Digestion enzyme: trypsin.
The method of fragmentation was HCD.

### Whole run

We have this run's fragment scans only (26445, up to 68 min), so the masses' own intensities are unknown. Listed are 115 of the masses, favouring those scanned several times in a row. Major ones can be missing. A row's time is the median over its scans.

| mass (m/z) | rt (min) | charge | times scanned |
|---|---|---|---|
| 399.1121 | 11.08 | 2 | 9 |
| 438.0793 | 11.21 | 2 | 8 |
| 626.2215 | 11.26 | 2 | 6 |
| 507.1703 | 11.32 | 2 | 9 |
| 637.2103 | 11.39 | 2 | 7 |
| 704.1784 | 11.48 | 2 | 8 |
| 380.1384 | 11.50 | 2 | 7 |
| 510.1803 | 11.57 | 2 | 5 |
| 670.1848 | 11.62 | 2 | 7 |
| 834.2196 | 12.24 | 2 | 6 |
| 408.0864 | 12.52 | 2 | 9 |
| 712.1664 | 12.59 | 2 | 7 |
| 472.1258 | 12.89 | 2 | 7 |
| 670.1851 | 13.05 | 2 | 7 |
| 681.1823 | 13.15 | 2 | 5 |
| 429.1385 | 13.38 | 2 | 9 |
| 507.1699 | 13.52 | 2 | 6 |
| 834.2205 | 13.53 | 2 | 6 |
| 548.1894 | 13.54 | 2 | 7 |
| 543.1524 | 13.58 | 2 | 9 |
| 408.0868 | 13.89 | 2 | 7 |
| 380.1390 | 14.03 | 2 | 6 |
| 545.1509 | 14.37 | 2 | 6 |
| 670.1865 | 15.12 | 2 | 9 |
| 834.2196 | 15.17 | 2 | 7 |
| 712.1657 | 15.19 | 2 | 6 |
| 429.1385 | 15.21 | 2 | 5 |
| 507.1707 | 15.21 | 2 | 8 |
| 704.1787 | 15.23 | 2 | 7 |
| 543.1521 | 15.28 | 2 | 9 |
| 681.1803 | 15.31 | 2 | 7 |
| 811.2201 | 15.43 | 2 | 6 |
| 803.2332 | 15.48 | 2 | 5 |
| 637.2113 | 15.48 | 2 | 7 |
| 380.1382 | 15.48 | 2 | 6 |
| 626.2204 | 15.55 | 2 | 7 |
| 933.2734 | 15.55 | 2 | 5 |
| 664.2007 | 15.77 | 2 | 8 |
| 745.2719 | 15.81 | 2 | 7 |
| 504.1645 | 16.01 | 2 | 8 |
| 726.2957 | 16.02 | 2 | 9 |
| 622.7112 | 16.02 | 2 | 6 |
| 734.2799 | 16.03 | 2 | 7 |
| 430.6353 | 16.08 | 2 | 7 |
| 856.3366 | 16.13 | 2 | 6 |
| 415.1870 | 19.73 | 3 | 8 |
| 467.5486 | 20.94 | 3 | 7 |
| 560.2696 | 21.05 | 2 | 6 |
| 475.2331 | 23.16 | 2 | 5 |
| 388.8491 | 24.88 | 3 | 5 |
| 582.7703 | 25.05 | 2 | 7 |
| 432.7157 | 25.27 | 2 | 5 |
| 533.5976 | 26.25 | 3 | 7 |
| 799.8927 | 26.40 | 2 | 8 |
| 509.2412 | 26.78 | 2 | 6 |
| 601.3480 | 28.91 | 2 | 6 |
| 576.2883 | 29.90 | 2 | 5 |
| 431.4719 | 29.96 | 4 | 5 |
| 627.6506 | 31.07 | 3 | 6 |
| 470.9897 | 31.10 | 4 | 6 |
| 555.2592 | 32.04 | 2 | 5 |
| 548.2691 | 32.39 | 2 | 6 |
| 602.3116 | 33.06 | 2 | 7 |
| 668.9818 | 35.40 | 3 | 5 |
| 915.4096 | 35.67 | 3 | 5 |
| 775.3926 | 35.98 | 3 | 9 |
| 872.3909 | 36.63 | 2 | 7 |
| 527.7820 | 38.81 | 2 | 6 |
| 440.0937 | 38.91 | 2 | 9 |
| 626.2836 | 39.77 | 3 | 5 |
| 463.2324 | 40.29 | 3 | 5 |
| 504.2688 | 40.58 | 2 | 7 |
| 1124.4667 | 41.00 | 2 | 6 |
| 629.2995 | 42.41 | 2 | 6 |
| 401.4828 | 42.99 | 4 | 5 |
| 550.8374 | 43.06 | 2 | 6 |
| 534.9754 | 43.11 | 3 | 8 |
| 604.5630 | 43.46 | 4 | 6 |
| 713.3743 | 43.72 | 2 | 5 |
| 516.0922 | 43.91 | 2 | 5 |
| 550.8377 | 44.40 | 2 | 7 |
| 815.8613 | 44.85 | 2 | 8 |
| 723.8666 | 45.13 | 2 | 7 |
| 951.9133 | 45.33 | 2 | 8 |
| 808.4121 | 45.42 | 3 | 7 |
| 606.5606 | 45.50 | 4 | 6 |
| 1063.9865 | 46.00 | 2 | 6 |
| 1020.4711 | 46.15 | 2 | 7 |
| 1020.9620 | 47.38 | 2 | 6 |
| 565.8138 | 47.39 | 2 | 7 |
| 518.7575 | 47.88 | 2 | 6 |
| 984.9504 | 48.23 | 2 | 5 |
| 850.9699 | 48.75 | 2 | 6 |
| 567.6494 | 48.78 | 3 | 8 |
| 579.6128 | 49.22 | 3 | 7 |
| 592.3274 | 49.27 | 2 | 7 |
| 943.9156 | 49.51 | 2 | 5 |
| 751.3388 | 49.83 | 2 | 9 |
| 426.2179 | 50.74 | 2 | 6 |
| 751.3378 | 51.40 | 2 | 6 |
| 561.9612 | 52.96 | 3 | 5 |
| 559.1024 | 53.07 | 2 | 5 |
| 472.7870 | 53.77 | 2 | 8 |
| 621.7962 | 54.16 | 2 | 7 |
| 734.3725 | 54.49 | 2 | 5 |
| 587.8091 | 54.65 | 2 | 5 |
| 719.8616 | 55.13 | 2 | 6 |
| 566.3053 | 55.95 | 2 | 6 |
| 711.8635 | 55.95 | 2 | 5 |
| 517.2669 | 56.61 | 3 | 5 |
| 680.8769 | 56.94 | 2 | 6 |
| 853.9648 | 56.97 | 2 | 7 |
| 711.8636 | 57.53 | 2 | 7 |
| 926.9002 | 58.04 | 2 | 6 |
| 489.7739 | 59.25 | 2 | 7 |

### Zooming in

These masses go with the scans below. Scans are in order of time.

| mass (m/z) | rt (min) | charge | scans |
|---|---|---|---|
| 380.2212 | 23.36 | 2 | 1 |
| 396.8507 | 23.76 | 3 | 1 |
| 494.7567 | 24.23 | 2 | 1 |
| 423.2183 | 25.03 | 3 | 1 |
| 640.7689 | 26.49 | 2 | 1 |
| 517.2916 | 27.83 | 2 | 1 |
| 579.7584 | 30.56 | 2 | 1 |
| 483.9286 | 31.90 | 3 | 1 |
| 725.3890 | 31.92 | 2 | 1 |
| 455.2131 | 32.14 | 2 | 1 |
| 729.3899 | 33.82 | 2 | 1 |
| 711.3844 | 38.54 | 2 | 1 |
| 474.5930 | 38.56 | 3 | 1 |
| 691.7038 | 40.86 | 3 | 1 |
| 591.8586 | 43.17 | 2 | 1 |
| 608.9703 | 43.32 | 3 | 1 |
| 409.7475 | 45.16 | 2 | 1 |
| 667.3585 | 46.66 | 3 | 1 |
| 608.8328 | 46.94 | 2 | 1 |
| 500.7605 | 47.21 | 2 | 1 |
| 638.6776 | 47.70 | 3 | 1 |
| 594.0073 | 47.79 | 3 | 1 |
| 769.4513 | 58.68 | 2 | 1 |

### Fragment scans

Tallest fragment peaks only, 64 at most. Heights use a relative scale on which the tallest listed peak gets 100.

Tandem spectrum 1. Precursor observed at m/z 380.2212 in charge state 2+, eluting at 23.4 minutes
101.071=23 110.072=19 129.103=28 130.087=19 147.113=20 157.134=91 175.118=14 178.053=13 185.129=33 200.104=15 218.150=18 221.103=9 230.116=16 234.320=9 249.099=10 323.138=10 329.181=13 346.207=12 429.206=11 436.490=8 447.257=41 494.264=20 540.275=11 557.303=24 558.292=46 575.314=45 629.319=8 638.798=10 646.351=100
Best match: LAQTQAK
ID confidence: confident
Labelled peaks: immonium Q at 101.07, y1-H2O at 129.10, y1-NH3 at 130.09, y1 at 147.11, a2 at 157.13, b2 at 185.13, internal-AQ at 200.10, y2 at 218.15, internal-QT at 230.12, y3-NH3 at 329.18, y3 at 346.21, y4 at 447.26, y5-H2O at 557.30, y5-NH3 at 558.29, y5 at 575.31, y6-NH3 at 629.32, y6 at 646.35

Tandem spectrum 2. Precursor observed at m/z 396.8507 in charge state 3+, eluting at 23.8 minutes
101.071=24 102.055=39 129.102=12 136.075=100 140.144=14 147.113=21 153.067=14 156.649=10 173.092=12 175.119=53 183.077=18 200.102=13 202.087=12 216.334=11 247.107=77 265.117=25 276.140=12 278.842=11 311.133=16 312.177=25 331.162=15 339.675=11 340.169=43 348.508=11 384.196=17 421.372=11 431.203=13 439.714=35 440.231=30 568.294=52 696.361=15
Best match: EYEAQQQHR
ID confidence: confident
Labelled peaks: immonium Q at 101.07, a1 at 102.06, immonium Y at 136.08, y1 at 175.12, internal-AQ at 200.10, a2 at 265.12, y4-NH3^2+ at 276.14, y2 at 312.18, y5-NH3^2+ at 340.17, y6^2+ at 384.20, y7-H2O^2+ at 439.71, y3 at 440.23, y4 at 568.29, y5 at 696.36

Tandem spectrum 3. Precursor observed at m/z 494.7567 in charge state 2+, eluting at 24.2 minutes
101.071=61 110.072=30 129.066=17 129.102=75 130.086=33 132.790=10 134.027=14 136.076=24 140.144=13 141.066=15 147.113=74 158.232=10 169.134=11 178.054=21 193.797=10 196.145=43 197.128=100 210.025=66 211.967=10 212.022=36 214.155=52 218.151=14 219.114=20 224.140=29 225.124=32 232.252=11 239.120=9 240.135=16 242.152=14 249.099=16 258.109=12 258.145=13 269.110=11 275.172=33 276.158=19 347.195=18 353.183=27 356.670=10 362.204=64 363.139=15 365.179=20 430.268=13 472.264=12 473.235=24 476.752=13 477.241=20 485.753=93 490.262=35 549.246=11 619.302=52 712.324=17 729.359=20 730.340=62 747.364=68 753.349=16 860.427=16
Best match: QLQEQSGAK
ID confidence: confident
Labelled peaks: a1 at 101.07, internal-GA at 129.07, y1-H2O at 129.10, y1-NH3 at 130.09, y1 at 147.11, a2 at 214.16, y2 at 218.15, b2-H2O at 224.14, b2-NH3 at 225.12, b2 at 242.15, internal-QE at 258.11, y3-NH3 at 258.15, y3 at 275.17, b3-NH3 at 353.18, y4 at 362.20, y7-H2O^2+ at 365.18, y5-NH3 at 473.24, precursor-H2O^2+ at 485.75, y5 at 490.26, y6 at 619.30, y7-H2O at 729.36, y7-NH3 at 730.34, y7 at 747.36, b7-H2O at 753.35

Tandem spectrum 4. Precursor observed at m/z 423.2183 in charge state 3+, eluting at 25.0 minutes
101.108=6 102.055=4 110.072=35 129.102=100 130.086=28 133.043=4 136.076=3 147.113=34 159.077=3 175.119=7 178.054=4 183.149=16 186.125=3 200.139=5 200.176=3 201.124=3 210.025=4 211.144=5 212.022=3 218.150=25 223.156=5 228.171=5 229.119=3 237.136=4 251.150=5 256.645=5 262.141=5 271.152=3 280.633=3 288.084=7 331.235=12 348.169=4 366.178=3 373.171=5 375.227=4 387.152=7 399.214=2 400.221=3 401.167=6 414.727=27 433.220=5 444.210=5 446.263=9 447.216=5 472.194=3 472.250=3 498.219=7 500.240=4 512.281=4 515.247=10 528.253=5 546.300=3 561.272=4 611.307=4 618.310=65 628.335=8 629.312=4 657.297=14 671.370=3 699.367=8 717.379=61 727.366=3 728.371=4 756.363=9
Best match: GGRQEEVHIDK
ID confidence: confident
Labelled peaks: immonium K at 101.11, immonium E at 102.06, immonium H at 110.07, y1-H2O at 129.10, y1-NH3 at 130.09, y1 at 147.11, y4^2+ at 256.65, y2 at 262.14, b3 at 271.15, internal-EVH-H2O at 348.17, internal-EVH at 366.18, y3 at 375.23, internal-QEE at 387.15, b4 at 399.21, b8^2+ at 447.22, y4 at 512.28, b5 at 528.25, b10^2+ at 561.27, b6 at 657.30, a7 at 728.37, b7 at 756.36
Looks chimeric with: KVGDDIAK (2+, m/z 423.24): y2 at 218.15, b2 at 228.17, y3 at 331.24, b4 at 400.22, y4 at 446.26, b5 at 515.25, y6 at 618.31, b6 at 628.34, b7 at 699.37, y7 at 717.38

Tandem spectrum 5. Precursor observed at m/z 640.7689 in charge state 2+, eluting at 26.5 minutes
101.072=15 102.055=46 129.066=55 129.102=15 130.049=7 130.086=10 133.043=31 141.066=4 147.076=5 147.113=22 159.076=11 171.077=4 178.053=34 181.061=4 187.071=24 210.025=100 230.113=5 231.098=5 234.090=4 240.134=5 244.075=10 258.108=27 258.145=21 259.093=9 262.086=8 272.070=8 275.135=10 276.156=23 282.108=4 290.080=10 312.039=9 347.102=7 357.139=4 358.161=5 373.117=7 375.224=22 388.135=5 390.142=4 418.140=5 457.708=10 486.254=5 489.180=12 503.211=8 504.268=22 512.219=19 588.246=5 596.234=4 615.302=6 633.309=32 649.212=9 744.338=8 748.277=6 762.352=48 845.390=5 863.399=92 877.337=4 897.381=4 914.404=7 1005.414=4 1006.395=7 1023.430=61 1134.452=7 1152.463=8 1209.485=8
Best match: AGEC[Carbamidomethyl]TEEEVEK
ID confidence: confident
Labelled peaks: a2 at 101.07, immonium E at 102.06, b2 at 129.07, y1-H2O at 129.10, y1-NH3 at 130.09, immonium C(cam) at 133.04, y1 at 147.11, internal-GE-CO at 159.08, internal-GE at 187.07, a3 at 230.11, internal-TE at 231.10, internal-C[Carbamidomethyl]T-CO at 234.09, internal-C[Carbamidomethyl]T-H2O at 244.08, b3 at 258.11, y2-H2O at 258.15, internal-EE at 259.09, internal-C[Carbamidomethyl]T at 262.09, internal-EC[Carbamidomethyl]-H2O at 272.07, y2 at 276.16, internal-EC[Carbamidomethyl] at 290.08, internal-GEC[Carbamidomethyl] at 347.10, internal-EEV at 358.16, y3 at 375.22, internal-EEE at 388.14, a4 at 390.14, b4 at 418.14, y4-H2O at 486.25, internal-TEEE at 489.18, y8-H2O^2+ at 503.21, y4 at 504.27, y8^2+ at 512.22, y5-H2O at 615.30, y5 at 633.31, y6-H2O at 744.34, y6 at 762.35, y7-H2O at 845.39, y7 at 863.40, y8-H2O at 1005.41, y8-NH3 at 1006.40, y8 at 1023.43, y9-H2O at 1134.45, y9 at 1152.46, y10 at 1209.49

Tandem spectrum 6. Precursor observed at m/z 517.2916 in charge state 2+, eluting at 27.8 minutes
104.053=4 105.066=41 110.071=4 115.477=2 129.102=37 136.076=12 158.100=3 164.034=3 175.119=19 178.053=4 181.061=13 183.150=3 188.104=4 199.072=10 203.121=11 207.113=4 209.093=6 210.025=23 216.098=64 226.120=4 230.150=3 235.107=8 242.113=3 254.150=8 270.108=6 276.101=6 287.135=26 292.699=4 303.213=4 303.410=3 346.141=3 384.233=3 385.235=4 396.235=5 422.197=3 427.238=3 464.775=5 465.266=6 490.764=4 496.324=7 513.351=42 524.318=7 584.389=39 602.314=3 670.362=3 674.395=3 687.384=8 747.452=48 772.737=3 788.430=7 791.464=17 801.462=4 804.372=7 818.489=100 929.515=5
Best match: SQAYAPLKR
ID confidence: confident
Labelled peaks: immonium Y at 136.08, y1 at 175.12, a2 at 188.10, b2-NH3 at 199.07, internal-AY-CO at 207.11, b2 at 216.10, internal-AY at 235.11, b3-NH3 at 270.11, b3 at 287.14, y5^2+ at 292.70, y2 at 303.21, y8-NH3^2+ at 465.27, y4-NH3 at 496.32, y4 at 513.35, y5 at 584.39, y6 at 747.45, y7-NH3 at 801.46, y7 at 818.49, y8-NH3 at 929.52

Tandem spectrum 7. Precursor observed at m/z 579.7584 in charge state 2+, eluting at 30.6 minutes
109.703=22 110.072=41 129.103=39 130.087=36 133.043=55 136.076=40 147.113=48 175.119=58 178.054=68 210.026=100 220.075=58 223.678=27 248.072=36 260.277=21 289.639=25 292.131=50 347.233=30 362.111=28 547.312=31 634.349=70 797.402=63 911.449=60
Best match: C[Carbamidomethyl]SNYSAESLK
ID confidence: confident
Labelled peaks: y1-H2O at 129.10, y1-NH3 at 130.09, a1 at 133.04, immonium Y at 136.08, y1 at 147.11, a2 at 220.08, b2 at 248.07, y3 at 347.23, b3 at 362.11, y5 at 547.31, y6 at 634.35, y7 at 797.40, y8 at 911.45

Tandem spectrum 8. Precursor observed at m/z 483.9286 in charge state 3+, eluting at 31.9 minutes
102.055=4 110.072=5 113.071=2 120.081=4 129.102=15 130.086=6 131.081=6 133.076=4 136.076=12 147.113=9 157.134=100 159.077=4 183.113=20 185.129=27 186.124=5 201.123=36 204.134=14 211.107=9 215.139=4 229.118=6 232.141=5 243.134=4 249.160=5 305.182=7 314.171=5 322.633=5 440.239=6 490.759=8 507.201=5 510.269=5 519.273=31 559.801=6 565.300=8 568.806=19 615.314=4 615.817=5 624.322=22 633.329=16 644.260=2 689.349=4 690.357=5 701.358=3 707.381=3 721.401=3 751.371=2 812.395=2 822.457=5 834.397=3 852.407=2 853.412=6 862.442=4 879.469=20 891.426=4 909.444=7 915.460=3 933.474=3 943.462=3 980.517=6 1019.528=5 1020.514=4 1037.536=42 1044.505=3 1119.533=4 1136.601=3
Best match: AIEVGTGTRPYTGK
ID confidence: confident
Labelled peaks: immonium E at 102.06, y1-H2O at 129.10, y1-NH3 at 130.09, internal-GT-CO at 131.08, immonium Y at 136.08, y1 at 147.11, a2 at 157.13, internal-GT at 159.08, b2 at 185.13, y2-H2O at 186.12, internal-EV-CO at 201.12, y2 at 204.13, internal-EV-H2O at 211.11, internal-IE-CO at 215.14, internal-EV at 229.12, internal-IE at 243.13, y3 at 305.18, b3 at 314.17, y8^2+ at 440.24, y9^2+ at 490.76, y10-H2O^2+ at 510.27, y10^2+ at 519.27, y11-H2O^2+ at 559.80, y5 at 565.30, y11^2+ at 568.81, b12-NH3^2+ at 615.31, b12-NH3^2+ 13C at 615.82, y12-H2O^2+ at 624.32, y12^2+ at 633.33, y6 at 721.40, y8-NH3 at 862.44, y8 at 879.47, y9 at 980.52, y10-H2O at 1019.53, y10-NH3 at 1020.51, y10 at 1037.54, y11 at 1136.60

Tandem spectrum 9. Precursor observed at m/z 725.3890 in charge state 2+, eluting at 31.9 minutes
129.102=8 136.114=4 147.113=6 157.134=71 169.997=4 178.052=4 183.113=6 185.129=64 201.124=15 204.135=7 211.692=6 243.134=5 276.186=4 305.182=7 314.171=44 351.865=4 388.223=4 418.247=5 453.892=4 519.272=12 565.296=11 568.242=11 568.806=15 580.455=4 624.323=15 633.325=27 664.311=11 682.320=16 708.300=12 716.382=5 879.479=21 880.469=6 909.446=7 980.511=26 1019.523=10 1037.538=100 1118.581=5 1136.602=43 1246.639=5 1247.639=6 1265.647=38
Same neutral mass as scan 8, in a different charge state and at about the same time. Shared peaks include that scan's y5, y8, y9, y10, y10^2+, y11, y11^2+ and y12^2+.
Best match: AIEVGTGTRPYTGK
ID confidence: confident
Labelled peaks: y1-H2O at 129.10, y1 at 147.11, a2 at 157.13, b2 at 185.13, y2 at 204.14, internal-IE at 243.13, y3 at 305.18, b3 at 314.17, y10^2+ at 519.27, y5 at 565.30, y11^2+ at 568.81, y12-H2O^2+ at 624.32, y12^2+ at 633.33, precursor-H2O^2+ at 716.38, y8 at 879.48, y9 at 980.51, y10-H2O at 1019.52, y10 at 1037.54, y11-H2O at 1118.58, y11 at 1136.60, b12 at 1246.64, y12-H2O at 1247.64, y12 at 1265.65

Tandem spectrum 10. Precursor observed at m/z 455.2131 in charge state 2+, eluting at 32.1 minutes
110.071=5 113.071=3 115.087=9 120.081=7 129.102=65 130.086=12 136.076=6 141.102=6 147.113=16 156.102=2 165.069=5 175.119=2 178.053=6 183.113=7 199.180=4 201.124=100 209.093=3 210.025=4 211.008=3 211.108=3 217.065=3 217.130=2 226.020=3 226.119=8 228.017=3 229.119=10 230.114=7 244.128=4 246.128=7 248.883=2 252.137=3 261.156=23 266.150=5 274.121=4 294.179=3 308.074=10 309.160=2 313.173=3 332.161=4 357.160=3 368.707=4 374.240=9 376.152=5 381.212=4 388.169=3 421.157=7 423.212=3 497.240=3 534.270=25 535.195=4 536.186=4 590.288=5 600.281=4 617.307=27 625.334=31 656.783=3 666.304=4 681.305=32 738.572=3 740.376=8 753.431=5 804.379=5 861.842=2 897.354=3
Best match: DLM[Oxidation]C[Carbamidomethyl]LNK
ID confidence: confident
Labelled peaks: y1-H2O at 129.10, y1-NH3 at 130.09, y1 at 147.11, a2 at 201.12, b2-H2O at 211.11, b2 at 229.12, y2-NH3 at 244.13, internal-C[Carbamidomethyl]L-CO at 246.13, y2 at 261.16, internal-C[Carbamidomethyl]L at 274.12, internal-M[Oxidation]C[Carbamidomethyl] at 308.07, y3 at 374.24, b3 at 376.15, internal-LM[Oxidation]C[Carbamidomethyl] at 421.16, precursor-CH4SO^2+ at 423.21, y4 at 534.27, b4 at 536.19, y5-CH4SO at 617.31, y5 at 681.31

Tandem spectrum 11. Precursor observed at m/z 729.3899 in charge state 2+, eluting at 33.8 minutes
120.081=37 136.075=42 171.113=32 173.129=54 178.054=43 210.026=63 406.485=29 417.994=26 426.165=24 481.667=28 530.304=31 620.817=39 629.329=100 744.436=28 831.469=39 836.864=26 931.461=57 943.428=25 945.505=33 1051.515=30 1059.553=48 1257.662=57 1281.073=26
Best match: TVPTNNSTIGQVAR
ID confidence: fairly confident
Labelled peaks: internal-IG at 171.11, a2 at 173.13, y5 at 530.30, y12-NH3^2+ at 620.82, y12^2+ at 629.33, y7 at 744.44, y8 at 831.47, y9 at 945.51, y10 at 1059.55, y12 at 1257.66

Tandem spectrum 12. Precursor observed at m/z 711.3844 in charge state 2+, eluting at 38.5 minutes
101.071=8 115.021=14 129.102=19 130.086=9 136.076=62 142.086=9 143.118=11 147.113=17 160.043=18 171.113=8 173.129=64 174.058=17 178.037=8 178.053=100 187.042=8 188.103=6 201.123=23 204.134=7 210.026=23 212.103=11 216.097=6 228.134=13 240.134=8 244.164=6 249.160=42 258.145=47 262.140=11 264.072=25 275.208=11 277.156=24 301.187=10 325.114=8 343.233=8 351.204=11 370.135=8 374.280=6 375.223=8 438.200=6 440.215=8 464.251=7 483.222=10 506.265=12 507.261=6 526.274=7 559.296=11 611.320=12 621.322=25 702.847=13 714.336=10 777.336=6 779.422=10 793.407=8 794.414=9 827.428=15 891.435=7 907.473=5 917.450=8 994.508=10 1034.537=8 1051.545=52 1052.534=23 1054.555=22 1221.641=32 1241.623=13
Best match: SLGLGSQFEEVKK
ID confidence: confident
Labelled peaks: immonium Q at 101.07, y1-H2O at 129.10, y1-NH3 at 130.09, y1 at 147.11, a2 at 173.13, b2 at 201.12, internal-GLG at 228.13, b3-H2O at 240.13, b3 at 258.15, y2 at 275.21, y3 at 374.28, y9^2+ at 526.27, y11^2+ at 611.32, y6 at 779.42, y7 at 907.47, y8 at 994.51, y9 at 1051.55, y11 at 1221.64

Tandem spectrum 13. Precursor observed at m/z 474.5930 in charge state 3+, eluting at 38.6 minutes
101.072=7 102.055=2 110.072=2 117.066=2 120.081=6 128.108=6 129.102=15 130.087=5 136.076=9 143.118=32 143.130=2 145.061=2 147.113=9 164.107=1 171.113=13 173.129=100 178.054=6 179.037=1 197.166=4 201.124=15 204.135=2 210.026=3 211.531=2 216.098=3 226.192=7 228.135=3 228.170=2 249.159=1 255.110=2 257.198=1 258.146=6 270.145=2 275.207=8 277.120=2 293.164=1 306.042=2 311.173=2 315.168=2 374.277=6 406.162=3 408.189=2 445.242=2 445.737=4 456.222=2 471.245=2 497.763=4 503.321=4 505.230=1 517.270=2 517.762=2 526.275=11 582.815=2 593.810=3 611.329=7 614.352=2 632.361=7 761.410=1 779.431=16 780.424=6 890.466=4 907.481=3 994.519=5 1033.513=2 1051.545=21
The same neutral mass as scan 12, at another charge and at about the same time. The peaks in common include scan 12's y2, y3, y6, y7, y8, y9, y9^2+ and y11^2+.
Best match: SLGLGSQFEEVKK
ID confidence: confident
Labelled peaks: immonium Q at 101.07, immonium E at 102.06, internal-GS-CO at 117.07, immonium F at 120.08, y1-H2O at 129.10, y1-NH3 at 130.09, internal-LG-CO at 143.12, internal-GS at 145.06, y1 at 147.11, internal-LG at 171.11, a2 at 173.13, b2 at 201.12, internal-SQ at 216.10, internal-GLG at 228.14, internal-VK at 228.17, y2-H2O at 257.20, b3 at 258.15, y2 at 275.21, internal-FE at 277.12, internal-GLGS at 315.17, y3 at 374.28, internal-FEE at 406.16, y7-H2O^2+ at 445.24, y7-NH3^2+ at 445.74, y8^2+ at 497.76, y4 at 503.32, internal-FEEV at 505.23, y9-H2O^2+ at 517.27, y9-NH3^2+ at 517.76, y9^2+ at 526.28, y10^2+ at 582.82, y11^2+ at 611.33, y5-H2O at 614.35, y5 at 632.36, y6-H2O at 761.41, y6 at 779.43, y7-NH3 at 890.47, y7 at 907.48, y8 at 994.52, y9 at 1051.55

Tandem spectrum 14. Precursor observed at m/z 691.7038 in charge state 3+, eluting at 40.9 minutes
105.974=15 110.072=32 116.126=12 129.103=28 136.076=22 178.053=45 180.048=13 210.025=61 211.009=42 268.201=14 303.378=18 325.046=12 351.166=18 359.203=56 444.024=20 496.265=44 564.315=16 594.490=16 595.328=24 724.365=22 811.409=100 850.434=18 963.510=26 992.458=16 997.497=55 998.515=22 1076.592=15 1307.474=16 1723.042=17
Best match: GTGYIKTELISVSEVHPSR
ID confidence: fairly confident
Labelled peaks: immonium H at 110.07, immonium Y at 136.08, y3 at 359.20, y4 at 496.27, y5 at 595.33, y6 at 724.37, y7 at 811.41, b8 at 850.43, b9 at 963.51, y9 at 997.50, b10 at 1076.59

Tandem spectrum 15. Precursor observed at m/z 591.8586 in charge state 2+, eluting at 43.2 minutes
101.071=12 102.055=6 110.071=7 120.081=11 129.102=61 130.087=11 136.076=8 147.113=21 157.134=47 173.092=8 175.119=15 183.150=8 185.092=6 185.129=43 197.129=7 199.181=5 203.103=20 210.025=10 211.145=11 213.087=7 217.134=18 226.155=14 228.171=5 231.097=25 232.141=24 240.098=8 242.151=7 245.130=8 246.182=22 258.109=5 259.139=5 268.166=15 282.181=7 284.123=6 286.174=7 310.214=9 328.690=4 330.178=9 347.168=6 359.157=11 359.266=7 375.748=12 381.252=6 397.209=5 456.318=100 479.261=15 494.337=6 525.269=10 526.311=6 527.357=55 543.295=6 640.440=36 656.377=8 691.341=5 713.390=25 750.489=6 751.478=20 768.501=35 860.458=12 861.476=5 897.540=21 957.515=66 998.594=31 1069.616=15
Best match: LATEQIAPLVK
ID confidence: confident
Labelled peaks: immonium Q at 101.07, immonium E at 102.06, y1-H2O at 129.10, y1-NH3 at 130.09, y1 at 147.11, a2 at 157.13, internal-AT at 173.09, internal-PL-CO at 183.15, b2 at 185.13, internal-TE-CO at 203.10, internal-PL at 211.15, internal-TE-H2O at 213.09, y2-H2O at 228.17, internal-TE at 231.10, internal-EQ-H2O at 240.10, internal-QI at 242.15, y2 at 246.18, internal-EQ at 258.11, b3-H2O at 268.17, internal-IAP at 282.18, b3 at 286.17, internal-PLV at 310.21, internal-TEQ at 359.16, y3 at 359.27, internal-APLV at 381.25, b4-H2O at 397.21, y4 at 456.32, b5-H2O at 525.27, y10-H2O^2+ at 526.31, y5 at 527.36, y6 at 640.44, y7-NH3 at 751.48, y7 at 768.50, y8 at 897.54, y9 at 998.59, y10 at 1069.62

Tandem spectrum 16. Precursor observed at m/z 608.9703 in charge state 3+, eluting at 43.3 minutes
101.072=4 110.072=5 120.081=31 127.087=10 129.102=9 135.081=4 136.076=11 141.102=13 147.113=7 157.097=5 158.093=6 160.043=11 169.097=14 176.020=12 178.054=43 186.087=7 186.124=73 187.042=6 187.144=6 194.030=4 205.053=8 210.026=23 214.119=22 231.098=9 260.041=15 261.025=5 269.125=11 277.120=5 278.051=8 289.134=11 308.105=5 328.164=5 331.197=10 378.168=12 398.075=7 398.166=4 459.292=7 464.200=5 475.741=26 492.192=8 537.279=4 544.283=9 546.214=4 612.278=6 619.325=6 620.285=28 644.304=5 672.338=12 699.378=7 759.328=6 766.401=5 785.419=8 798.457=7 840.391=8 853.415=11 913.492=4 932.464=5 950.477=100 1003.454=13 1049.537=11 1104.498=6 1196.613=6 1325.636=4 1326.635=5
Best match: NVNATEFVPSFC[Carbamidomethyl]KPSK
ID confidence: confident
Labelled peaks: immonium F at 120.08, y1-H2O at 129.10, y1 at 147.11, y3-H2O^2+ at 157.10, internal-NA-CO at 158.09, internal-NA at 186.09, a2 at 186.12, b2 at 214.12, internal-TE at 231.10, internal-EF at 277.12, internal-C[Carbamidomethyl]K at 289.13, internal-FC[Carbamidomethyl] at 308.11, b3 at 328.16, y3 at 331.20, internal-TEF at 378.17, y4 at 459.29, y8^2+ at 475.74, internal-PSFC[Carbamidomethyl] at 492.19, y5 at 619.33, internal-PSFC[Carbamidomethyl]K at 620.29, b7-NH3 at 759.33, y7 at 853.42, y8-H2O at 932.46, y8 at 950.48, y9 at 1049.54, y10 at 1196.61

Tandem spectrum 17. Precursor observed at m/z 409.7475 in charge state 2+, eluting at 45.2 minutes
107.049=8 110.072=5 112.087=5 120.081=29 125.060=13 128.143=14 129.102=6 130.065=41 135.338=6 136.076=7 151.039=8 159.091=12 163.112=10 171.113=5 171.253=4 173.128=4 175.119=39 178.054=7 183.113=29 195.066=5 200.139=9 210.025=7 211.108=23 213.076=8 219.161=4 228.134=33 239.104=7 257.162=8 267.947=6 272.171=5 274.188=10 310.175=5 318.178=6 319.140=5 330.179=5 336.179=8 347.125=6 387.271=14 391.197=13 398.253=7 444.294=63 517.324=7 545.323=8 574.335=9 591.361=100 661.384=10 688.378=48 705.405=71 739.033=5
Best match: LNFGLVR
ID confidence: confident
Labelled peaks: immonium R-NH3 at 112.09, immonium F at 120.08, internal-GL at 171.11, y1 at 175.12, a2 at 200.14, b2-NH3 at 211.11, b2 at 228.13, y2-NH3 at 257.16, y2 at 274.19, internal-NFG at 319.14, y3 at 387.27, y4 at 444.29, y5-NH3 at 574.34, y5 at 591.36, y6-NH3 at 688.38, y6 at 705.41

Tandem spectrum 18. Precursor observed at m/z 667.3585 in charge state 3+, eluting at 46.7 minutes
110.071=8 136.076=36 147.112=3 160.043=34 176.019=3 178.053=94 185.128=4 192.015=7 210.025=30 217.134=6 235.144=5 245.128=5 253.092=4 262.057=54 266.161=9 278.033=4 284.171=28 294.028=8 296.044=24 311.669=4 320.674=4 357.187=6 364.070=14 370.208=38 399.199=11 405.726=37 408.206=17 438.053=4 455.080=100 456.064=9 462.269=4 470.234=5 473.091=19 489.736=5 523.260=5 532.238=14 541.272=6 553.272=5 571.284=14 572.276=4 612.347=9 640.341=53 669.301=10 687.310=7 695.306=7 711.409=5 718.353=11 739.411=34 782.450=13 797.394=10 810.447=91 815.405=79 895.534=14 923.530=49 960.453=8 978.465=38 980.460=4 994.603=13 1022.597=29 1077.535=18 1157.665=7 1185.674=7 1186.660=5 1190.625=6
Best match: RAEPSVVAIVYPFTADHK
ID confidence: confident
Labelled peaks: immonium H at 110.07, immonium Y at 136.08, y1 at 147.11, internal-AI at 185.13, internal-PF-CO at 217.13, internal-PF at 245.13, internal-DH at 253.09, y2-H2O at 266.16, y2 at 284.17, b6-H2O^2+ at 311.67, b6^2+ at 320.67, b3 at 357.19, b7^2+ at 370.21, y3 at 399.20, b8^2+ at 405.73, y7^2+ at 408.21, b9^2+ at 462.27, y4 at 470.23, y8^2+ at 489.74, b5-H2O at 523.26, internal-PFTAD at 532.24, b5 at 541.27, y5-H2O at 553.27, y5 at 571.28, a6 at 612.35, b6 at 640.34, internal-PFTADH at 669.30, y6 at 718.35, b7 at 739.41, a8 at 782.45, y7-H2O at 797.39, b8 at 810.45, y7 at 815.41, a9 at 895.53, b9 at 923.53, y8-H2O at 960.45, y8 at 978.47, a10 at 994.60, b10 at 1022.60, y9 at 1077.54, y10 at 1190.63

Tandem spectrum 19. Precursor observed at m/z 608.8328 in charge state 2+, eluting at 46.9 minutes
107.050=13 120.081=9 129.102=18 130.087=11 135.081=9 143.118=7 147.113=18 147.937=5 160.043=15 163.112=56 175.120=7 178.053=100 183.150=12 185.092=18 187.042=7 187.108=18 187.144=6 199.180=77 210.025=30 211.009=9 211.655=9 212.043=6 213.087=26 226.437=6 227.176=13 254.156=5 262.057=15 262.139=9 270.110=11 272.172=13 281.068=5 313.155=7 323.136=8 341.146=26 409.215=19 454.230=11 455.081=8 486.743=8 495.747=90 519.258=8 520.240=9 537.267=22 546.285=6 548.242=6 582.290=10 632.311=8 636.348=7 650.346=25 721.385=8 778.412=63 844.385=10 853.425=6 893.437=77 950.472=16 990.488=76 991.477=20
Best match: LLPDGAIQFDK
ID confidence: confident
Labelled peaks: immonium F at 120.08, y1-H2O at 129.10, y1-NH3 at 130.09, y1 at 147.11, internal-PD-CO at 185.09, a2 at 199.18, internal-PD at 213.09, b2 at 227.18, y2 at 262.14, internal-PDG at 270.11, internal-PDGA at 341.15, internal-PDGAI at 454.23, y9-H2O^2+ at 486.74, y9^2+ at 495.75, y4-H2O at 519.26, y4-NH3 at 520.24, y4 at 537.27, internal-PDGAIQ at 582.29, y5 at 650.35, y6 at 721.39, y7 at 778.41, y8 at 893.44, y9 at 990.49

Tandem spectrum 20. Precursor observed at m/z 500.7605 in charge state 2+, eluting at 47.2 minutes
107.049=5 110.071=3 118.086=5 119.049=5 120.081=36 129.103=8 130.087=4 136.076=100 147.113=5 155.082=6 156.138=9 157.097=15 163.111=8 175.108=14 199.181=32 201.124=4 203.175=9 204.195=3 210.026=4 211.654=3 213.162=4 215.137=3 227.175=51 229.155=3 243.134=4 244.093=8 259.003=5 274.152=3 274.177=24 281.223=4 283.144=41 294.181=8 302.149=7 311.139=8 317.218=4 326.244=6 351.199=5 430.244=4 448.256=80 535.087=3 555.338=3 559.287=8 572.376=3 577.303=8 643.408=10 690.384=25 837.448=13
Best match: YFLEPGFK
ID confidence: confident
Labelled peaks: immonium F at 120.08, y1-H2O at 129.10, y1-NH3 at 130.09, immonium Y at 136.08, y1 at 147.11, internal-PG at 155.08, internal-LE-CO at 215.14, internal-LE at 243.13, a2 at 283.14, y2 at 294.18, internal-PGF at 302.15, b2 at 311.14, y3 at 351.20, y4-H2O at 430.24, y4 at 448.26, y5-H2O at 559.29, y5 at 577.30, y6 at 690.38, y7 at 837.45

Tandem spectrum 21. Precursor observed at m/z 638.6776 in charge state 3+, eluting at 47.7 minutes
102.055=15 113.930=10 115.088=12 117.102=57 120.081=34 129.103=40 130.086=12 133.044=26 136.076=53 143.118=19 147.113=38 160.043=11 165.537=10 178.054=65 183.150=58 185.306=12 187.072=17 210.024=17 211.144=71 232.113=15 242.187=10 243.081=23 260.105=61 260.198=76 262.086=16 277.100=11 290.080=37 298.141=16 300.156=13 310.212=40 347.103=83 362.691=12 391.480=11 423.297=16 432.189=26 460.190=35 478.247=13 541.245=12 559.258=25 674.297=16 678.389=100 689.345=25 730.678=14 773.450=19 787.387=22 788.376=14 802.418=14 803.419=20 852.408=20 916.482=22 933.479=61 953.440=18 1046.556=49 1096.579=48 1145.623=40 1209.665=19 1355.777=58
Best match: VC[Carbamidomethyl]EGIPIVLC[Carbamidomethyl]GNKVDIK
ID confidence: confident
Labelled peaks: immonium E at 102.06, y1-H2O at 129.10, y1-NH3 at 130.09, immonium C(cam) at 133.04, y1 at 147.11, a2 at 232.11, y2-H2O at 242.19, b2 at 260.11, y2 at 260.20, internal-EGI at 300.16, internal-PIV at 310.21, internal-C[Carbamidomethyl]EG at 347.10, internal-IPIV at 423.30, b5-H2O at 541.25, b5 at 559.26, y12^2+ at 678.39, y7 at 773.45, y8 at 933.48, y9 at 1046.56, y10 at 1145.62, y12 at 1355.78

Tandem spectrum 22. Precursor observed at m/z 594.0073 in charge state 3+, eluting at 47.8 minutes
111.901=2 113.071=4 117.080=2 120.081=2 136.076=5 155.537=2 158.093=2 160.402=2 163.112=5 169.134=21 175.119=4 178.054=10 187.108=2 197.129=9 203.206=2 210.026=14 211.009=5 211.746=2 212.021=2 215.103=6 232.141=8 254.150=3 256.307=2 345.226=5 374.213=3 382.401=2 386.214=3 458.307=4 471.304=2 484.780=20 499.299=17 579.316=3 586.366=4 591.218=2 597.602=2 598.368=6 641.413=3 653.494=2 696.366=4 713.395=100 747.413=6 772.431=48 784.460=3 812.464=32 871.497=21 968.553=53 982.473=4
Best match: RTGAIVDVPVGEQLLGR
ID confidence: tentative
Other possibilities: RTGAIVDVPVGEQILGR (tentative)
Labelled peaks (best match): b3^2+ at 158.09, internal-VP-CO at 169.13, y1 at 175.12, internal-VD-CO at 187.11, internal-VP at 197.13, internal-VD at 215.10, y2 at 232.14, internal-PVG at 254.15, y3 at 345.23, b4 at 386.21, y4 at 458.31, a5 at 471.30, y9^2+ at 484.78, b5 at 499.30, y5 at 586.37, b6 at 598.37, b7-NH3 at 696.37, b7 at 713.40, y7 at 772.43, b8 at 812.46, y8 at 871.50, y9 at 968.55

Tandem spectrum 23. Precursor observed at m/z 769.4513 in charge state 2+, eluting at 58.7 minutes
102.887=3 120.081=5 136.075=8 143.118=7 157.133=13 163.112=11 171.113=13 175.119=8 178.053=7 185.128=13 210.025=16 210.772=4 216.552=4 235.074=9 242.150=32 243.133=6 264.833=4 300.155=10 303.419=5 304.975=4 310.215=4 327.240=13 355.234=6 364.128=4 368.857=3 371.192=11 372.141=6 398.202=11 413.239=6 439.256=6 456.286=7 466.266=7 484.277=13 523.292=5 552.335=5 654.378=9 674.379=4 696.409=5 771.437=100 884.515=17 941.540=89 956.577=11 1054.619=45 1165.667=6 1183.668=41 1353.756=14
Best match: ALGLELGLPSALVER
ID confidence: confident
Labelled peaks: internal-LG-CO at 143.12, a2 at 157.13, internal-LG at 171.11, y1 at 175.12, b2 at 185.13, b3 at 242.15, internal-LE at 243.13, internal-GLE at 300.16, a4 at 327.24, b4 at 355.23, internal-LGLE at 413.24, b5-H2O at 466.27, b5 at 484.28, b7 at 654.38, y6 at 674.38, y7 at 771.44, y8 at 884.52, y9 at 941.54, y10 at 1054.62, y11-H2O at 1165.67, y11 at 1183.67, y13 at 1353.76

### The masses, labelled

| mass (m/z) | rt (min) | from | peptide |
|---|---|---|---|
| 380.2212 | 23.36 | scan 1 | LAQTQAK |
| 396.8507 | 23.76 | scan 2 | EYEAQQQHR |
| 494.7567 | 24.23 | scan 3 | QLQEQSGAK |
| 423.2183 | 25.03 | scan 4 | GGRQEEVHIDK |
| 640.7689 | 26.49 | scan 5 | AGEC[Carbamidomethyl]TEEEVEK |
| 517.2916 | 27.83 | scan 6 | SQAYAPLKR |
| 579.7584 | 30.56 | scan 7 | C[Carbamidomethyl]SNYSAESLK |
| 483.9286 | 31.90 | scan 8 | AIEVGTGTRPYTGK |
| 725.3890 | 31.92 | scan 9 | AIEVGTGTRPYTGK |
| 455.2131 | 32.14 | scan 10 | DLM[Oxidation]C[Carbamidomethyl]LNK |
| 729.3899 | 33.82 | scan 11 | TVPTNNSTIGQVAR |
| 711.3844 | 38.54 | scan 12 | SLGLGSQFEEVKK |
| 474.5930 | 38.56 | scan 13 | SLGLGSQFEEVKK |
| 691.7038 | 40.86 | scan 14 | GTGYIKTELISVSEVHPSR |
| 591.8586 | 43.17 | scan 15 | LATEQIAPLVK |
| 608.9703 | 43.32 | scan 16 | NVNATEFVPSFC[Carbamidomethyl]KPSK |
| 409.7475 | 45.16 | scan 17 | LNFGLVR |
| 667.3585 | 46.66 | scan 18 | RAEPSVVAIVYPFTADHK |
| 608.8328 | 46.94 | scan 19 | LLPDGAIQFDK |
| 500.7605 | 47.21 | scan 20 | YFLEPGFK |
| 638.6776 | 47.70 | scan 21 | VC[Carbamidomethyl]EGIPIVLC[Carbamidomethyl]GNKVDIK |
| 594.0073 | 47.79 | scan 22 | RTGAIVDVPVGEQLLGR (I or L uncertain) |
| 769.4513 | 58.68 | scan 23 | ALGLELGLPSALVER |